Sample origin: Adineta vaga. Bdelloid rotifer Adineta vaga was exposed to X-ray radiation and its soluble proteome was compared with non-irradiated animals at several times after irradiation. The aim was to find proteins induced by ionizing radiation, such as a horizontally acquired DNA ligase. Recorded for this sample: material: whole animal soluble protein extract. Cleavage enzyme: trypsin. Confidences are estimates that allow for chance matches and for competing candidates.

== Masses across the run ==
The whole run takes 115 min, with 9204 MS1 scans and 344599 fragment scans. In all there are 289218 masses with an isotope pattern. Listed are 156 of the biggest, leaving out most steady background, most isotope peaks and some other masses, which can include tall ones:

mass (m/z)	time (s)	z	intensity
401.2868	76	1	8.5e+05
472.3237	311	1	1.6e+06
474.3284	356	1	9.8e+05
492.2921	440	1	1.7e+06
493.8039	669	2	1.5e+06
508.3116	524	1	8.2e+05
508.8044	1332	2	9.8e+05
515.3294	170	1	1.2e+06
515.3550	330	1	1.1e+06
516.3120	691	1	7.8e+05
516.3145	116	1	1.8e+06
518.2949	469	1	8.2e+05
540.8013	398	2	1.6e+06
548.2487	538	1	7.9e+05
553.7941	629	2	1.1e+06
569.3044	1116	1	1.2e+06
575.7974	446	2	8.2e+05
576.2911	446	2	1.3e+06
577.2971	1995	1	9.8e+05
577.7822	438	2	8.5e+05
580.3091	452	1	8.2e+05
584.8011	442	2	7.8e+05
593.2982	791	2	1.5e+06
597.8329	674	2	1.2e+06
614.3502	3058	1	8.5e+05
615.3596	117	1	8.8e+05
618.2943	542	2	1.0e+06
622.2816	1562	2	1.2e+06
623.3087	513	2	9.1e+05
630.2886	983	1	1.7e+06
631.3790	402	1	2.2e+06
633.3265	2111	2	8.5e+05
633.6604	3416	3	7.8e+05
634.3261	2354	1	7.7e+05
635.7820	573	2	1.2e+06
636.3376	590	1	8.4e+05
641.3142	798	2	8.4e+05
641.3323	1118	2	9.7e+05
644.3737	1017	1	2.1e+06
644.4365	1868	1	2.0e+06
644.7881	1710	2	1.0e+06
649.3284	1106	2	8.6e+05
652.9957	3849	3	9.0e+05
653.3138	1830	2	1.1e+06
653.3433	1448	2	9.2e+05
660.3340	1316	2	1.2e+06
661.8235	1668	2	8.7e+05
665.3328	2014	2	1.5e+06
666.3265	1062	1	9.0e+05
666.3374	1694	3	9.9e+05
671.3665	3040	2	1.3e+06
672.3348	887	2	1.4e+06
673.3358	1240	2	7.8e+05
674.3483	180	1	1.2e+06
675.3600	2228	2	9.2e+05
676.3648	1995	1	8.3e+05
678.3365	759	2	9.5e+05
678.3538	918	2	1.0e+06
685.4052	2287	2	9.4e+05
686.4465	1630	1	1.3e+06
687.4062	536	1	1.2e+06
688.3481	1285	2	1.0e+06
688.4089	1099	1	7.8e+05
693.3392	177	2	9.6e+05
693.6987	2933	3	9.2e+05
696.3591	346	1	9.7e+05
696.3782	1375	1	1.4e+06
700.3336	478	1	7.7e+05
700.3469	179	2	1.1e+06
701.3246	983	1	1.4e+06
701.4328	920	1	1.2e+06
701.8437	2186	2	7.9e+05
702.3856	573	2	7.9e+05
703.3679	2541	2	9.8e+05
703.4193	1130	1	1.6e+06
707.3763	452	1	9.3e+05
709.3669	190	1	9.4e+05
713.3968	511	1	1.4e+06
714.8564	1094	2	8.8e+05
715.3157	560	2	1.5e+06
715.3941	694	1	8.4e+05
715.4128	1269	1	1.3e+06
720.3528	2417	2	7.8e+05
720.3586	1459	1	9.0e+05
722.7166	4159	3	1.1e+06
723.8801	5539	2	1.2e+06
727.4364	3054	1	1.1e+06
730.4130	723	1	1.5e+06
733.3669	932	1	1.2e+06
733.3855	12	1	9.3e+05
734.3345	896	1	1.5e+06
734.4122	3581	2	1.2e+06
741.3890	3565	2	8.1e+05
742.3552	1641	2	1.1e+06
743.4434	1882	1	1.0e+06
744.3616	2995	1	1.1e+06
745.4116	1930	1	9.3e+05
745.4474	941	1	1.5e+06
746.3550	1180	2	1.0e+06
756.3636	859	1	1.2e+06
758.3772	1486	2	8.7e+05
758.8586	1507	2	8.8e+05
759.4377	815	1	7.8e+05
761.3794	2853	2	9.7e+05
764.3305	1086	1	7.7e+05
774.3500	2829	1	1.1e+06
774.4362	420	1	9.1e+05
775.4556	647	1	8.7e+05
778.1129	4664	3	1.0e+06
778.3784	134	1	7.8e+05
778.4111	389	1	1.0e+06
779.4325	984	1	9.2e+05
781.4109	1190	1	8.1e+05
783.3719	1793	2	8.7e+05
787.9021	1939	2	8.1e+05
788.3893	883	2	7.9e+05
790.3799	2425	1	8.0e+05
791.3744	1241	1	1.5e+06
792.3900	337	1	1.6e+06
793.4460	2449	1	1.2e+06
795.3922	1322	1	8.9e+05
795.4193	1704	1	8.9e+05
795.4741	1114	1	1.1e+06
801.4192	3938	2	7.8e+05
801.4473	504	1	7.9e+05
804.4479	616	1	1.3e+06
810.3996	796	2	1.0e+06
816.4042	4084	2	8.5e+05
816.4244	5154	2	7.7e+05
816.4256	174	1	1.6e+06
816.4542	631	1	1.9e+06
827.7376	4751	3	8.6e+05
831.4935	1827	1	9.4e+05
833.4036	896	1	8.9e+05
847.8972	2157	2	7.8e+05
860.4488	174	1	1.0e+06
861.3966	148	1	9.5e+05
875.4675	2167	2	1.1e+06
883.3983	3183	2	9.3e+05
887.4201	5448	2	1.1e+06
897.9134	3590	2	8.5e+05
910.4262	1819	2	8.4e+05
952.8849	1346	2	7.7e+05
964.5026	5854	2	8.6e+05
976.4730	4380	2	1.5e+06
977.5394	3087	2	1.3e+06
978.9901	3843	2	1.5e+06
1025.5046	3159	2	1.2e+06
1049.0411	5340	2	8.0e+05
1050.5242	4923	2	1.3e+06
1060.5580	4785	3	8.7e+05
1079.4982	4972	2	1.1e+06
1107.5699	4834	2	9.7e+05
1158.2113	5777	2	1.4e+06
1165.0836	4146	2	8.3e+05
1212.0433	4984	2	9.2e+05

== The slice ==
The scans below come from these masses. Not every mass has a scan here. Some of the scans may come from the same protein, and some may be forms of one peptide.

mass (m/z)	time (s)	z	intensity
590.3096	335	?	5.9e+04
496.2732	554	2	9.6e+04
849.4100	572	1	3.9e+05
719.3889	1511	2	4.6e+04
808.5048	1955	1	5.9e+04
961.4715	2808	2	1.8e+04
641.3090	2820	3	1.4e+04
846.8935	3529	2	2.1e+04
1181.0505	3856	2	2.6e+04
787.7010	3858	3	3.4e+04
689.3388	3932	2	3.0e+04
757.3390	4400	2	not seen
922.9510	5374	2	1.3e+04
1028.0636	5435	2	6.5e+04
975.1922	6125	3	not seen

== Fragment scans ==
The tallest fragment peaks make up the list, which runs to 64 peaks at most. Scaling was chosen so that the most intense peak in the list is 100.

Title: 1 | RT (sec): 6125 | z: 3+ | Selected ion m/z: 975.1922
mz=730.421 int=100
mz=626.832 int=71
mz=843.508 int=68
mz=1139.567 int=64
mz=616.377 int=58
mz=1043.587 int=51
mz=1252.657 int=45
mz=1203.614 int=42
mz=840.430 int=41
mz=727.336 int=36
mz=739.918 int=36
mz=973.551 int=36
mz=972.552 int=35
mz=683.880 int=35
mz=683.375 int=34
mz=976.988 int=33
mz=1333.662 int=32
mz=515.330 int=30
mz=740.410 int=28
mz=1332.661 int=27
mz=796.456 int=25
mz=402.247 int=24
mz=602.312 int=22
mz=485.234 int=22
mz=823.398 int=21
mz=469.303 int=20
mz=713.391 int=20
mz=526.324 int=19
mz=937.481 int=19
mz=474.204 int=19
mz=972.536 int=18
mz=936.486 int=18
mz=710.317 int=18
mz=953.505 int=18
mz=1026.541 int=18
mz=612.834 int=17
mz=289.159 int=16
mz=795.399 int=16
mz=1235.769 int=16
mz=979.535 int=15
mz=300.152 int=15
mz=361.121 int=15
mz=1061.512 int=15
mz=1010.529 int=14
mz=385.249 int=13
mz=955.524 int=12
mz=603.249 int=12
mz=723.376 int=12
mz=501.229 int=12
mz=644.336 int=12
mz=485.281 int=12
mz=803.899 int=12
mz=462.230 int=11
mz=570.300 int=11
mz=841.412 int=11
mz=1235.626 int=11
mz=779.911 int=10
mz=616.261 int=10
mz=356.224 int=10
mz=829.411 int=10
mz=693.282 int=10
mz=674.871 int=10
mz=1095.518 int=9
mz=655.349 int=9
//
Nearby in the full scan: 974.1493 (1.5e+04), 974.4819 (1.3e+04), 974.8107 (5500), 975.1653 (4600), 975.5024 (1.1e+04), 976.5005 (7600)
Potential peptides: no peptide assigned

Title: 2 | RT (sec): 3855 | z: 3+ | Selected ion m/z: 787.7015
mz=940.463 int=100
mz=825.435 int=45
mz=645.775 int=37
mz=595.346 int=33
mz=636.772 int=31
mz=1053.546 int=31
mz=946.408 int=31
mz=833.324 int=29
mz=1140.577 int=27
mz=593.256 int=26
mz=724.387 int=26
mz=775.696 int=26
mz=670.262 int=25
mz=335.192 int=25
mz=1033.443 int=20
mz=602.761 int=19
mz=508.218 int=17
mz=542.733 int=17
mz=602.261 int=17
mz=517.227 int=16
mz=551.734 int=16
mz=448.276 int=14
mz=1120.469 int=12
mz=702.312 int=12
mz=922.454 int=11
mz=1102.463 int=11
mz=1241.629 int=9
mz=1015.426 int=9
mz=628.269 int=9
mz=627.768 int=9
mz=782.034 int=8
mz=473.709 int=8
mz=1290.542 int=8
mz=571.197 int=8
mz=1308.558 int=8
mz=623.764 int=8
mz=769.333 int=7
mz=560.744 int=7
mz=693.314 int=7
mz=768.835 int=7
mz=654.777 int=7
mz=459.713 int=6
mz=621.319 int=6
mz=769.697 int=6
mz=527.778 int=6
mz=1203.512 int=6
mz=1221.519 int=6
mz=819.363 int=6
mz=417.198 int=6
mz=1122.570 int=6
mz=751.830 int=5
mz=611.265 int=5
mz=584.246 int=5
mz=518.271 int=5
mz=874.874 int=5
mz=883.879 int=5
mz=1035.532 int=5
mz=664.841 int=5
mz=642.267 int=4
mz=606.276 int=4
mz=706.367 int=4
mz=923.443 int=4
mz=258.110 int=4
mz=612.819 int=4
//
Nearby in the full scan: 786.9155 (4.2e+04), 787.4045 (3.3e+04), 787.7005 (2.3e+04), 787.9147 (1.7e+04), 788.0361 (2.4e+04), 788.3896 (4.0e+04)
Potential peptides:
1. TDGC(cam)HVYLSSTSLDTEFITSK [45%]
2. TDGC(cam)HVYLSTSSLDTEFITSK [30%]
Annotated peaks (first sequence): y3 at 335.192; internal-TSLD at 417.198; y4 at 448.276; b8²⁺ at 473.709; b9-H2O²⁺ at 508.218; b9²⁺ at 517.227; y9-H2O²⁺ at 518.271; b10-H2O²⁺ at 551.734; b10²⁺ at 560.744; b5 at 571.197; y5 at 595.346; b11-H2O²⁺ at 602.261; b11-H2O²⁺ 13C at 602.761; b11²⁺ at 611.265; y11²⁺ at 621.319; a6 at 642.267; b12-H2O²⁺ at 645.775; b12²⁺ at 654.777; y12²⁺ at 664.841; b6 at 670.262; b13-H2O²⁺ at 702.312; y6 at 724.387; b14²⁺ at 768.835; b14²⁺ 13C at 769.333; p-NH3³⁺ at 782.034; b15²⁺ at 819.363; y7 at 825.435; b7 at 833.324; b16-H2O²⁺ at 874.874; b16²⁺ at 883.879; y8-H2O at 922.454; y8-NH3 at 923.443; y8 at 940.463; b8 at 946.408; b9-H2O at 1015.426; b9 at 1033.443; y9-H2O at 1035.532; y9 at 1053.546; b10-H2O at 1102.463; b10 at 1120.469; y10-H2O at 1122.570; y10 at 1140.577; b11-H2O at 1203.512; b11 at 1221.519; y11 at 1241.629; b12-H2O at 1290.542; b12 at 1308.558

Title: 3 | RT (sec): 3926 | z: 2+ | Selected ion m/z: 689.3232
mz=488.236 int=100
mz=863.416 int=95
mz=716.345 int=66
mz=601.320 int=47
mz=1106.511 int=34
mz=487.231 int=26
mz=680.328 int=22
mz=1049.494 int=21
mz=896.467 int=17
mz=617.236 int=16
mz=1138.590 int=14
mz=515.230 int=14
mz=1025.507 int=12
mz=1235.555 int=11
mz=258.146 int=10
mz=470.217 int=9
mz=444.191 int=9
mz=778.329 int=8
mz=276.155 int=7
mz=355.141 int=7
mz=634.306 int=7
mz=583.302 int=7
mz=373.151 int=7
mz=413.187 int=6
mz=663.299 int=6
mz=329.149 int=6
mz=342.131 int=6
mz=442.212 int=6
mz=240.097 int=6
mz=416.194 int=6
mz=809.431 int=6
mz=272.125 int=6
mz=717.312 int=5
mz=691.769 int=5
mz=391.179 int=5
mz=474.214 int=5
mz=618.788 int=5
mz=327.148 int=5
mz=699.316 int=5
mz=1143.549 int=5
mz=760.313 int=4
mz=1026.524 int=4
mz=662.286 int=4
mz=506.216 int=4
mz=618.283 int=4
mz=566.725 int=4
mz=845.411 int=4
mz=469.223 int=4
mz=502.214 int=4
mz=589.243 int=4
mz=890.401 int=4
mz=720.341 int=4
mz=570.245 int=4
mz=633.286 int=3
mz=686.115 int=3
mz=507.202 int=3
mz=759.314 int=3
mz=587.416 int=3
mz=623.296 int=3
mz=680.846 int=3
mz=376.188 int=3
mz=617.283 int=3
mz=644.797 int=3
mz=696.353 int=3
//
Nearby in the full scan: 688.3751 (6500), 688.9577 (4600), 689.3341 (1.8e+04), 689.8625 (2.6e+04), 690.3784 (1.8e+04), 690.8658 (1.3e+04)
Potential peptides:
1. AAEGWFDLPDEK [99%]
Annotated peaks: y2-H2O at 258.146; b3 at 272.125; y2 at 276.155; b4 at 329.149; internal-PDE at 342.131; internal-EGW-H2O at 355.141; internal-EGW at 373.151; internal-FDL at 376.188; y3 at 391.179; internal-AEGW at 444.191; y4-H2O at 470.217; a5 at 487.231; y4 at 488.236; b5 at 515.230; y5-H2O at 583.302; y5 at 601.320; y10²⁺ at 618.283; y10²⁺ 13C at 618.788; y11-H2O²⁺ at 644.797; b6 at 662.286; y6-NH3 at 699.316; y6 at 716.345; b7-H2O at 759.314; y7-H2O at 845.411; y7 at 863.416; b8 at 890.401; y8 at 1049.494; y9 at 1106.511; y10 at 1235.555

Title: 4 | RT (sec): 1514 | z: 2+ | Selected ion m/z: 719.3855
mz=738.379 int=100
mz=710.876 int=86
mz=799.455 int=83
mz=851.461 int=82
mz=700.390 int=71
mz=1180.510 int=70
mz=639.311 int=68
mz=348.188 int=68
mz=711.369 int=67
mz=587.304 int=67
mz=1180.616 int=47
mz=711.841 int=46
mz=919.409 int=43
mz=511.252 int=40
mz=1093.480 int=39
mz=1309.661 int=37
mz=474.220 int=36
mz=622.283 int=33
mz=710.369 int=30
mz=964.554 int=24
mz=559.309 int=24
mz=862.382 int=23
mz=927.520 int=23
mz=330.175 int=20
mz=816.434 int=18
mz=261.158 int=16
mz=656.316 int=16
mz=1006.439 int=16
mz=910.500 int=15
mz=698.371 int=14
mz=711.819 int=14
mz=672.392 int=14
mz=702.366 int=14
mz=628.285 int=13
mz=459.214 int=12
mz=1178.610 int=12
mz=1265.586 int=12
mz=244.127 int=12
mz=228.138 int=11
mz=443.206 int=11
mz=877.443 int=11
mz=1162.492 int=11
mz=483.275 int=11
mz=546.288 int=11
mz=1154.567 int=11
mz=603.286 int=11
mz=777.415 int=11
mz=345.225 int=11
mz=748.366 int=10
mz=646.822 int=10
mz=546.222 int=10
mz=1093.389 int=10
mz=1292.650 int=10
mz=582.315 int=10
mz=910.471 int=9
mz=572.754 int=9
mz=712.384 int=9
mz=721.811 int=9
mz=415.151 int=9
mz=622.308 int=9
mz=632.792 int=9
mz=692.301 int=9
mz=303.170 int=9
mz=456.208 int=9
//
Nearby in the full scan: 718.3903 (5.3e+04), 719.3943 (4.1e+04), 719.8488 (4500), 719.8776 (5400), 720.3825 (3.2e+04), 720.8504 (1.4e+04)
Potential peptides:
1. KESEILVQYSNK [75%]
Annotated peaks: y2-NH3 at 244.127; y2 at 261.158; y3-H2O at 330.175; y3 at 348.188; b4-H2O at 456.208; b4 at 474.220; y4 at 511.252; a5 at 559.309; b5 at 587.304; y5-NH3 at 622.283; y5 at 639.311; y11-NH3²⁺ at 646.822; a6 at 672.392; b6 at 700.390; p-H2O²⁺ at 710.369; p-NH3²⁺ at 710.876; y6 at 738.379; b7 at 799.455; y7 at 851.461; b8-NH3 at 910.500; b8 at 927.520; y8 at 964.554; y10 at 1180.616; y11-NH3 at 1292.650; y11 at 1309.661

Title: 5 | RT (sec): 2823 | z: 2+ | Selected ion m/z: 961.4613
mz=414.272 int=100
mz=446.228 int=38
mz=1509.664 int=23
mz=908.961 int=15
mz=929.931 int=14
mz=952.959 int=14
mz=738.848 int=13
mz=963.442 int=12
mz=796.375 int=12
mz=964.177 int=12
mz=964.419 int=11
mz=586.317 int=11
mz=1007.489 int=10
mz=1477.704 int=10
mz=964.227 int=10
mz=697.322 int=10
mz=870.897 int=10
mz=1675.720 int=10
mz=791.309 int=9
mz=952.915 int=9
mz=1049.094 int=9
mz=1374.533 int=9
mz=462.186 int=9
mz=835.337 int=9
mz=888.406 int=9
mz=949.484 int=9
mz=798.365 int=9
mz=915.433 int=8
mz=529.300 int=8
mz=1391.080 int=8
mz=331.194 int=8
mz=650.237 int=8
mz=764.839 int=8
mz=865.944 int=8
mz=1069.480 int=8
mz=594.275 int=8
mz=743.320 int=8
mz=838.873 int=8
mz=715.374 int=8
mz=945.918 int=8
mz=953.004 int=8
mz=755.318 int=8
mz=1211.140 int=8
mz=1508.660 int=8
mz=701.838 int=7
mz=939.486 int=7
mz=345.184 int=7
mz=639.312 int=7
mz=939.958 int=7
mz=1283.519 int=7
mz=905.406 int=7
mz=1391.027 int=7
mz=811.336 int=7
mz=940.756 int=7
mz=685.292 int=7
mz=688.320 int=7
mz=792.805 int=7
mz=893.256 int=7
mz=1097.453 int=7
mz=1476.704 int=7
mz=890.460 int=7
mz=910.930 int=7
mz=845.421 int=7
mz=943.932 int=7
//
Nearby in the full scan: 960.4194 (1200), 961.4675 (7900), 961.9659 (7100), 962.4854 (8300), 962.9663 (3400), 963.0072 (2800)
Potential peptides:
1. TKTDPDGTVYEWDPAVK [99%]
Annotated peaks: b3 at 331.194; y4 at 414.272; b4 at 446.228; y5 at 529.300; b12-H2O²⁺ at 688.320; b12²⁺ at 697.322; y6 at 715.374; y13²⁺ at 738.848; y14²⁺ at 796.375; b8-H2O at 798.365; b15²⁺ at 838.873; b16²⁺ at 888.406; y16²⁺ at 910.930; b9 at 915.433; p-NH3²⁺ at 952.959; y8 at 1007.489; y13 at 1476.704; y13 13C at 1477.704; b13 at 1508.660; y15-NH3 at 1675.720

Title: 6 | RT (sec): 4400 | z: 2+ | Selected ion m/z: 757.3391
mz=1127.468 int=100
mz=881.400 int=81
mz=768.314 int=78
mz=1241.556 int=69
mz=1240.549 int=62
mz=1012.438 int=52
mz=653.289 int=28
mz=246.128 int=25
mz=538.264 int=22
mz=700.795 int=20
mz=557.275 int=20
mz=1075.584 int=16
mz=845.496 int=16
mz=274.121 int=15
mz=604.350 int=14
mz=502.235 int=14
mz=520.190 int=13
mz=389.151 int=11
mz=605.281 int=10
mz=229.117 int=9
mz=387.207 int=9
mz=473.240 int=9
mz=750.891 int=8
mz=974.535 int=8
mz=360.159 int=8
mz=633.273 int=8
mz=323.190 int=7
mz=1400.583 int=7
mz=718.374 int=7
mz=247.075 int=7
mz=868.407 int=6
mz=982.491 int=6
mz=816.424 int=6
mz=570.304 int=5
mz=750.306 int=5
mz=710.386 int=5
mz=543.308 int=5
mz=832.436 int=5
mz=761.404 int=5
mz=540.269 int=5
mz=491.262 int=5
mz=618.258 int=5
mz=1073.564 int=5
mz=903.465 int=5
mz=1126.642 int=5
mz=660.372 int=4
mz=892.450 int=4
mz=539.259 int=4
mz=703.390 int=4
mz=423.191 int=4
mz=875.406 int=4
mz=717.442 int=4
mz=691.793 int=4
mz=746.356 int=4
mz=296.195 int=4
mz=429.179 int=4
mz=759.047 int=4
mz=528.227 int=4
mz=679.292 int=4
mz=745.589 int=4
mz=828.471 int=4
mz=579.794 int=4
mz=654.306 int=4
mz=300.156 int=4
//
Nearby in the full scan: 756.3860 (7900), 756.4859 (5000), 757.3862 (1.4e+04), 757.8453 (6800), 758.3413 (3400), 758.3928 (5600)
Potential peptides:
1. LC(cam)IDMLDESDFR [99%]
Annotated peaks: internal-ID at 229.117; a2 at 246.128; internal-DM at 247.075; b2 at 274.121; internal-IDM at 360.159; b3 at 387.207; internal-C(cam)ID at 389.151; internal-IDML at 473.240; b4 at 502.235; internal-C(cam)IDM at 520.190; a5 at 605.281; b5 at 633.273; y5 at 653.289; y11-H2O²⁺ at 691.793; y11²⁺ at 700.795; b6 at 746.356; y6-H2O at 750.306; y6 at 768.314; y7 at 881.400; y8 at 1012.438; y9 at 1127.468; y10 at 1240.549; y10 13C at 1241.556; y11 at 1400.583

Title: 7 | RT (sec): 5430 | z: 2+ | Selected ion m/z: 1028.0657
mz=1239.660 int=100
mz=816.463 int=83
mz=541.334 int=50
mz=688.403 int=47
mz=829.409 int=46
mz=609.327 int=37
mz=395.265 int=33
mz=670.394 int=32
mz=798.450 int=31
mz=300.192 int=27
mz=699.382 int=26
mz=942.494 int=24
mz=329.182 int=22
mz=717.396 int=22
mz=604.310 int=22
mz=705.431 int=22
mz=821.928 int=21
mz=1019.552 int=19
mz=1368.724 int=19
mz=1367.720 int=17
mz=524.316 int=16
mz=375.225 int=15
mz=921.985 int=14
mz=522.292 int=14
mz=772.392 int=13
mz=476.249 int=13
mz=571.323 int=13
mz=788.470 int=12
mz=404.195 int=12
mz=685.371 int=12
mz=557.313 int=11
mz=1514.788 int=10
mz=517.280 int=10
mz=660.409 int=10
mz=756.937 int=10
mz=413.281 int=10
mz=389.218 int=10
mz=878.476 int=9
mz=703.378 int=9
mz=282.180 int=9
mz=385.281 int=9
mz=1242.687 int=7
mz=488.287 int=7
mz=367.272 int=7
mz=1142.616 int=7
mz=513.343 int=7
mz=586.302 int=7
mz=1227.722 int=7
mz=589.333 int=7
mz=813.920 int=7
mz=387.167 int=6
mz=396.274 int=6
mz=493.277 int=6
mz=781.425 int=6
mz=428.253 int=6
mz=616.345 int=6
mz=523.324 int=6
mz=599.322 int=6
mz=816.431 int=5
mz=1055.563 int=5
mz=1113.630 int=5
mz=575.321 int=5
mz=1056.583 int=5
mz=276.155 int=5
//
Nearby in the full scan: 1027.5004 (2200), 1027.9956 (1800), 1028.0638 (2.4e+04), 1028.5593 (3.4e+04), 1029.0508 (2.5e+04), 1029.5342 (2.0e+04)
Potential peptides: no confident match

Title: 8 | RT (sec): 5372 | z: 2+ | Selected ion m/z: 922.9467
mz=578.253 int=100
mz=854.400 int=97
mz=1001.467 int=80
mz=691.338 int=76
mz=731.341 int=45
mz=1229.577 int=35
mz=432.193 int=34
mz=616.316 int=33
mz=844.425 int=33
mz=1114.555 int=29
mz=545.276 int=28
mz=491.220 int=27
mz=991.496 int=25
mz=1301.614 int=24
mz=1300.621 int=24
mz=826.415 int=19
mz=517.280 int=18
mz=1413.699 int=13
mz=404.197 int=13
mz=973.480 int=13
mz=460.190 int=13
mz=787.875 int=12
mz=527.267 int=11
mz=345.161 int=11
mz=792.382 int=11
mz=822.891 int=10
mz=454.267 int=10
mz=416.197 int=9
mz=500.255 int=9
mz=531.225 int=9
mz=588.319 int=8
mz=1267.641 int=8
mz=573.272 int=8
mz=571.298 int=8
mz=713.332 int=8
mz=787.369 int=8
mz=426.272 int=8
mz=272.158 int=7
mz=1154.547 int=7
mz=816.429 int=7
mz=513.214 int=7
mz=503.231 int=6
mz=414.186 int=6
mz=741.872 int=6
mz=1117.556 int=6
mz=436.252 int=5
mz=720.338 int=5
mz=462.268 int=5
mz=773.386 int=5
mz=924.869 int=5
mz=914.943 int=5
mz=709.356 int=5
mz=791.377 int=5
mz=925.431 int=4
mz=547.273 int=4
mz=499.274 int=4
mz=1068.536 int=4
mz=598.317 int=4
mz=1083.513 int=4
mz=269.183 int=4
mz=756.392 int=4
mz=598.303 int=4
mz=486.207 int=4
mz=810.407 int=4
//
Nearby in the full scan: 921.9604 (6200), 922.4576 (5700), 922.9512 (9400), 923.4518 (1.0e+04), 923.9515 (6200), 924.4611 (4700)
Potential peptides: none found

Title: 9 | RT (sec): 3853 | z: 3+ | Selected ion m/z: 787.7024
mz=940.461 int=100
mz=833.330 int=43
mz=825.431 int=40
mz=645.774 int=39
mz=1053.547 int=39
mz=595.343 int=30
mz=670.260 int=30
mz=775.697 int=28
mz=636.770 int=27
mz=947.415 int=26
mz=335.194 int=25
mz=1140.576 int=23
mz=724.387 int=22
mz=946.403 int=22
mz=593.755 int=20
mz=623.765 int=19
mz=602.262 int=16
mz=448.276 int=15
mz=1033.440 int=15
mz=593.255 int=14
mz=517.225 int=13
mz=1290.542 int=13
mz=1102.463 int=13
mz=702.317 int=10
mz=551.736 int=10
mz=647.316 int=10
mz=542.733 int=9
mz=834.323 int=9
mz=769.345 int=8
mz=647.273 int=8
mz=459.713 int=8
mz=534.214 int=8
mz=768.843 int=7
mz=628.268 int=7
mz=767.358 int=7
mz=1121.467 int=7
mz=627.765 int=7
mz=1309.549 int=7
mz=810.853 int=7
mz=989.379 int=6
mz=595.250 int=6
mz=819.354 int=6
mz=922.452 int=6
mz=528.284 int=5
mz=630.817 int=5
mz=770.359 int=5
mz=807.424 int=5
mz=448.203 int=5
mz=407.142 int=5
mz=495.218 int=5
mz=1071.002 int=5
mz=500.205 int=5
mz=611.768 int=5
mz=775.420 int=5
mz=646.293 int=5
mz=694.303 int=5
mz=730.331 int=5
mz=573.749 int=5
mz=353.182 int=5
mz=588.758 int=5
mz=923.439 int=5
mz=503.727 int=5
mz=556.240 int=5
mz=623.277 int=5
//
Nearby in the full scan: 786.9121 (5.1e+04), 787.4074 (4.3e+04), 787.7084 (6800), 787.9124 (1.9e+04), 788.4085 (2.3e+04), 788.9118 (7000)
Potential peptides:
1. TDGC(cam)HVYLSTSSLDTEFITSK [75%]
Annotated peaks: y3 at 335.194; y4 at 448.276; b9²⁺ at 517.225; y5 at 595.343; b11-H2O²⁺ at 602.262; b12-H2O²⁺ at 645.774; b6 at 670.260; b13-H2O²⁺ at 702.317; y6 at 724.387; b14²⁺ at 768.843; b14²⁺ 13C at 769.345; y7-H2O at 807.424; b15²⁺ at 819.354; y7 at 825.431; b7 at 833.330; y8-H2O at 922.452; y8-NH3 at 923.439; y8 at 940.461; b8 at 946.403; b9 at 1033.440; y9 at 1053.547; y10 at 1140.576; b12-H2O at 1290.542

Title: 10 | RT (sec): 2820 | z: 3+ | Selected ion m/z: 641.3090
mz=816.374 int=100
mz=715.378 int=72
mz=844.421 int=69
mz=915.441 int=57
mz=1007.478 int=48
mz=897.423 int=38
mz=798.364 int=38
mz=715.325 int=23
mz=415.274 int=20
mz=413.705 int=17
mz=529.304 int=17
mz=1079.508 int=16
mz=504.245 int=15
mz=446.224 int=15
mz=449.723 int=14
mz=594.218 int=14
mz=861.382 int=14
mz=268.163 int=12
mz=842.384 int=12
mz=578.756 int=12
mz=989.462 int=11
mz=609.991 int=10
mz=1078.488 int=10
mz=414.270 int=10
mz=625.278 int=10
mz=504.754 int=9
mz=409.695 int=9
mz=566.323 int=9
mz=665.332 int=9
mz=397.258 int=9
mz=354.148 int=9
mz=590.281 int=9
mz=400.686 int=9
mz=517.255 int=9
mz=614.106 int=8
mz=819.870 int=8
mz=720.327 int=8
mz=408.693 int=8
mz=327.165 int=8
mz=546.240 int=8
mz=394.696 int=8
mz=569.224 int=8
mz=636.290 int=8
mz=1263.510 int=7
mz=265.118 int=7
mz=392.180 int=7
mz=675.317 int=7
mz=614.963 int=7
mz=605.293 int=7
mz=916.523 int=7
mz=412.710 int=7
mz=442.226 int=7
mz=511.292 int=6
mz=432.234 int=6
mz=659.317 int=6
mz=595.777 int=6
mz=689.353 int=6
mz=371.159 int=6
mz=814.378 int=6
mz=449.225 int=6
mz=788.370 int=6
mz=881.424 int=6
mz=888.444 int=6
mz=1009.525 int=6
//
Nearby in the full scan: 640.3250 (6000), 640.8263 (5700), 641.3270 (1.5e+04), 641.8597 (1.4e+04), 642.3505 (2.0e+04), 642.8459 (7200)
Same neutral mass as scan 5, at another charge and at about the same time. Shared peaks include scan 5's b4, b9, y4, y6 and y8.
Potential peptides:
1. TKTDPDGTVYEWDPAVK [99%]
Annotated peaks: internal-PAV at 268.163; internal-PDGT at 371.159; internal-VYE at 392.180; b8²⁺ at 408.693; y7-H2O²⁺ at 413.705; y4 at 414.270; b4 at 446.224; y8²⁺ at 504.245; y5-H2O at 511.292; internal-YEWD at 594.218; b7 at 715.325; y6 at 715.378; b8-H2O at 798.364; b8 at 816.374; y7 at 844.421; b9-H2O at 897.423; b9 at 915.441; y8 at 1007.478

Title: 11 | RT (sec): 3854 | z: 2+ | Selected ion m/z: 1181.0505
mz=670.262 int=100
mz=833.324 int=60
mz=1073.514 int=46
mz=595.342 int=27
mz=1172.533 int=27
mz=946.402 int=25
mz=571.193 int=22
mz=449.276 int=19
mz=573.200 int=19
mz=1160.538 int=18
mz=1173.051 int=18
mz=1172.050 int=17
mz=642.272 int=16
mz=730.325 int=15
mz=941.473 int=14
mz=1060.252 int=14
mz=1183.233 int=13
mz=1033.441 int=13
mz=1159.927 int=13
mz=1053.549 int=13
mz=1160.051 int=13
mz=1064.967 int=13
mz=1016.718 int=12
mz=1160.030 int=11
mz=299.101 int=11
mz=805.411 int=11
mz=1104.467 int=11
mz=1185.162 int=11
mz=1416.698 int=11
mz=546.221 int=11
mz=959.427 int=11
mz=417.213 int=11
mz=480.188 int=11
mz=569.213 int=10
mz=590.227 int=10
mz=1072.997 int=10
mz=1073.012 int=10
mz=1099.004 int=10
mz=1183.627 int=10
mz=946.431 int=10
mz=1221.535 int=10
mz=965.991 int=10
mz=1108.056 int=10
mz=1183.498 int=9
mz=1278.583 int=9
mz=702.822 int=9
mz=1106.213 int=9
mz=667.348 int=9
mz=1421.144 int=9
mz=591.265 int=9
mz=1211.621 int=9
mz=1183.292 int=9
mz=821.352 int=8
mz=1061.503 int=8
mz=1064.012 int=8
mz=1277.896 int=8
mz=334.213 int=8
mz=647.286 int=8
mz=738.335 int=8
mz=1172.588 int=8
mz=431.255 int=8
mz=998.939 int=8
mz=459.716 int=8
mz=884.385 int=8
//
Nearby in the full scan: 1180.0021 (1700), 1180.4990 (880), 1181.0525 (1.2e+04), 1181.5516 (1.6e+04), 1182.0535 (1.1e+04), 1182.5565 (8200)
Potential peptides:
1. TDGC(cam)HVYLSTSSLDTEFITSK [40%]
Annotated peaks: y4-NH3 at 431.255; b5 at 571.193; y5 at 595.342; b6 at 670.262; b7 at 833.324; b8 at 946.402; b9 at 1033.441; y9 at 1053.549; y19-H2O²⁺ at 1064.012; y19²⁺ at 1073.012; p-H2O²⁺ at 1172.050; p-NH3²⁺ at 1172.533

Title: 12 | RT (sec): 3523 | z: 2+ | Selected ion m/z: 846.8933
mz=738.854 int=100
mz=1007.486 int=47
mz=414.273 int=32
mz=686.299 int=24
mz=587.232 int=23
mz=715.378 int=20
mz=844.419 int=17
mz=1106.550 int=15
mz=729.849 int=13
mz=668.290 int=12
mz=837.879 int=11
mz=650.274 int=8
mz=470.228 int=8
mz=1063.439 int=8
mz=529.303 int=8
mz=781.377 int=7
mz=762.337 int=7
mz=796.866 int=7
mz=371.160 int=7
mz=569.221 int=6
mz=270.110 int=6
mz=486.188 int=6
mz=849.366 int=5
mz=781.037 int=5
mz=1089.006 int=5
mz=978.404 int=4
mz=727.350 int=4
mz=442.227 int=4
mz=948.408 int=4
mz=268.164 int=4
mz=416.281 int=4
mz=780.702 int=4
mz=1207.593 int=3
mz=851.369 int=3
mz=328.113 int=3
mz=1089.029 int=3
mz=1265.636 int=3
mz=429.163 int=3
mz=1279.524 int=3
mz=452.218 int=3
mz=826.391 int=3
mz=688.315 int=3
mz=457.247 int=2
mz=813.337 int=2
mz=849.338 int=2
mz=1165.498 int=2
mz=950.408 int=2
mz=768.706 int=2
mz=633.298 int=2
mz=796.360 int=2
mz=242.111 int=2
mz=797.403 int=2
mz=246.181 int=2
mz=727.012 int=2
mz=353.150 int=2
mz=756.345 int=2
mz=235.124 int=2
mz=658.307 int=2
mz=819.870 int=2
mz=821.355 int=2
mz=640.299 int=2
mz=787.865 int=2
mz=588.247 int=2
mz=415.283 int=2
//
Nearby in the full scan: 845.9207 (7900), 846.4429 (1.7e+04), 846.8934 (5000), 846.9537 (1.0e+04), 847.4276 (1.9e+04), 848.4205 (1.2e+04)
Against scan 10, this peptide measures about 229.13 Da lighter. The peaks in common include scan 10's y4, y6, y7 and y8. Shifted by that mass: scan 10's b7 to 486.188 (b5 here), b8 to 587.232 (b6 here), b9 to 686.299 (b7 here).
Potential peptides:
1. TDPDGTVYEWDPAVK [99%]
Annotated peaks: y2 at 246.181; internal-PAV at 268.164; internal-PDG at 270.110; internal-DPD at 328.113; y4 at 414.273; b4 at 429.163; internal-PDGTV at 470.228; b5 at 486.188; y5 at 529.303; b6-H2O at 569.221; b6 at 587.232; a7 at 658.307; b7-H2O at 668.290; b7 at 686.299; y6 at 715.378; y13-H2O²⁺ at 729.849; y13²⁺ at 738.854; y14-NH3²⁺ at 787.865; y14²⁺ at 796.360; p-H2O²⁺ at 837.879; y7 at 844.419; b8 at 849.366; a9 at 950.408; b9 at 978.404; y8 at 1007.486; y9 at 1106.550; y10 at 1207.593; b11 at 1279.524

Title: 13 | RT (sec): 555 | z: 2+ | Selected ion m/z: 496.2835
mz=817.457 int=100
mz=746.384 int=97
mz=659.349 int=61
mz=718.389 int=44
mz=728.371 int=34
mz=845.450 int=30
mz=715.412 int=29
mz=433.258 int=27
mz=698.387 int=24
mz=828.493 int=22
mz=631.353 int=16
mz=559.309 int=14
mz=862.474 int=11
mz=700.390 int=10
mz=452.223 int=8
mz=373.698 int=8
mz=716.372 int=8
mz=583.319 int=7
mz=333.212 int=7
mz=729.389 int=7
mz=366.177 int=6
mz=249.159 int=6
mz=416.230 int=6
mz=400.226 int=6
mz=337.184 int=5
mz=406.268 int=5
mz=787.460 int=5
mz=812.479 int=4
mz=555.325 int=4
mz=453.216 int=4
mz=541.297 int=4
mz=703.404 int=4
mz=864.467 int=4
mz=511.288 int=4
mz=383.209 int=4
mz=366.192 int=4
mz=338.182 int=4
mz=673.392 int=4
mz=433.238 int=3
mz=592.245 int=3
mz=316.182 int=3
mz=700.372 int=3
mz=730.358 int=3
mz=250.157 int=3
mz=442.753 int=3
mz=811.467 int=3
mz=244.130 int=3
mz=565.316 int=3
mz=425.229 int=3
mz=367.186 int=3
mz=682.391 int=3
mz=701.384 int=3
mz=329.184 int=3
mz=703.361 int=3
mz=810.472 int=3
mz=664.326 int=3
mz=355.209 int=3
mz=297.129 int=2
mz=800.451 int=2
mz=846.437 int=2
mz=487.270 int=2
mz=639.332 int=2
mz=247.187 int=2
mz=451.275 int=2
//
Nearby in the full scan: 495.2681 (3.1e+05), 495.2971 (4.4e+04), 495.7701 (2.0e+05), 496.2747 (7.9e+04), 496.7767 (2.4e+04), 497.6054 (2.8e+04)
Potential peptides:
1. YLRPESVK [90%]
Annotated peaks: a2 at 249.159; y3-NH3 at 316.182; y3 at 333.212; b6²⁺ at 373.698; b3-NH3 at 416.230; b3 at 433.258; p-H2O²⁺ at 487.270; y5-H2O at 541.297; y5 at 559.309; a5 at 631.353; b5 at 659.349; y6-NH3 at 698.387; y6 at 715.412; a6 at 718.389; b6-H2O at 728.371; b6 at 746.384; y7-H2O at 810.472; y7-NH3 at 811.467; a7 at 817.457; y7 at 828.493; b7 at 845.450

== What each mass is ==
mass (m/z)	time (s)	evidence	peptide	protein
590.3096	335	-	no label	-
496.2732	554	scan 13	YLRPESVK	RRM domain-containing protein (A0A814MKF1)
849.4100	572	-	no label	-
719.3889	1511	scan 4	KESEILVQYSNK (uncertain)	-
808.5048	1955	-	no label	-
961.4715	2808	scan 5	TKTDPDGTVYEWDPAVK	RRM domain-containing protein (A0A814MKF1)
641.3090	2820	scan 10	TKTDPDGTVYEWDPAVK	RRM domain-containing protein (A0A814MKF1)
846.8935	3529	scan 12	TDPDGTVYEWDPAVK	RRM domain-containing protein (A0A814MKF1)
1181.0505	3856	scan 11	TDGC(cam)HVYLSTSSLDTEFITSK (only a guess)	-
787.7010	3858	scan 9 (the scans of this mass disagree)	TDGC(cam)HVYLSTSSLDTEFITSK (uncertain)	-
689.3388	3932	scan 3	AAEGWFDLPDEK	RRM domain-containing protein (A0A814MKF1)
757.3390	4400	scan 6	LC(cam)IDMLDESDFR	a variant or close relative of RRM domain-containing protein (A0A814MKF1)
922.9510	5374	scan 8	no label	-
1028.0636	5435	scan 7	no label	-
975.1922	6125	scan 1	no label	-

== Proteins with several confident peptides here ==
- Scans 3, 5, 6, 10, 12 and 13: 5 peptides of RRM domain-containing protein (EDS130_LOCUS18871, A0A814MKF1, Adineta ricciae) or of its close relatives.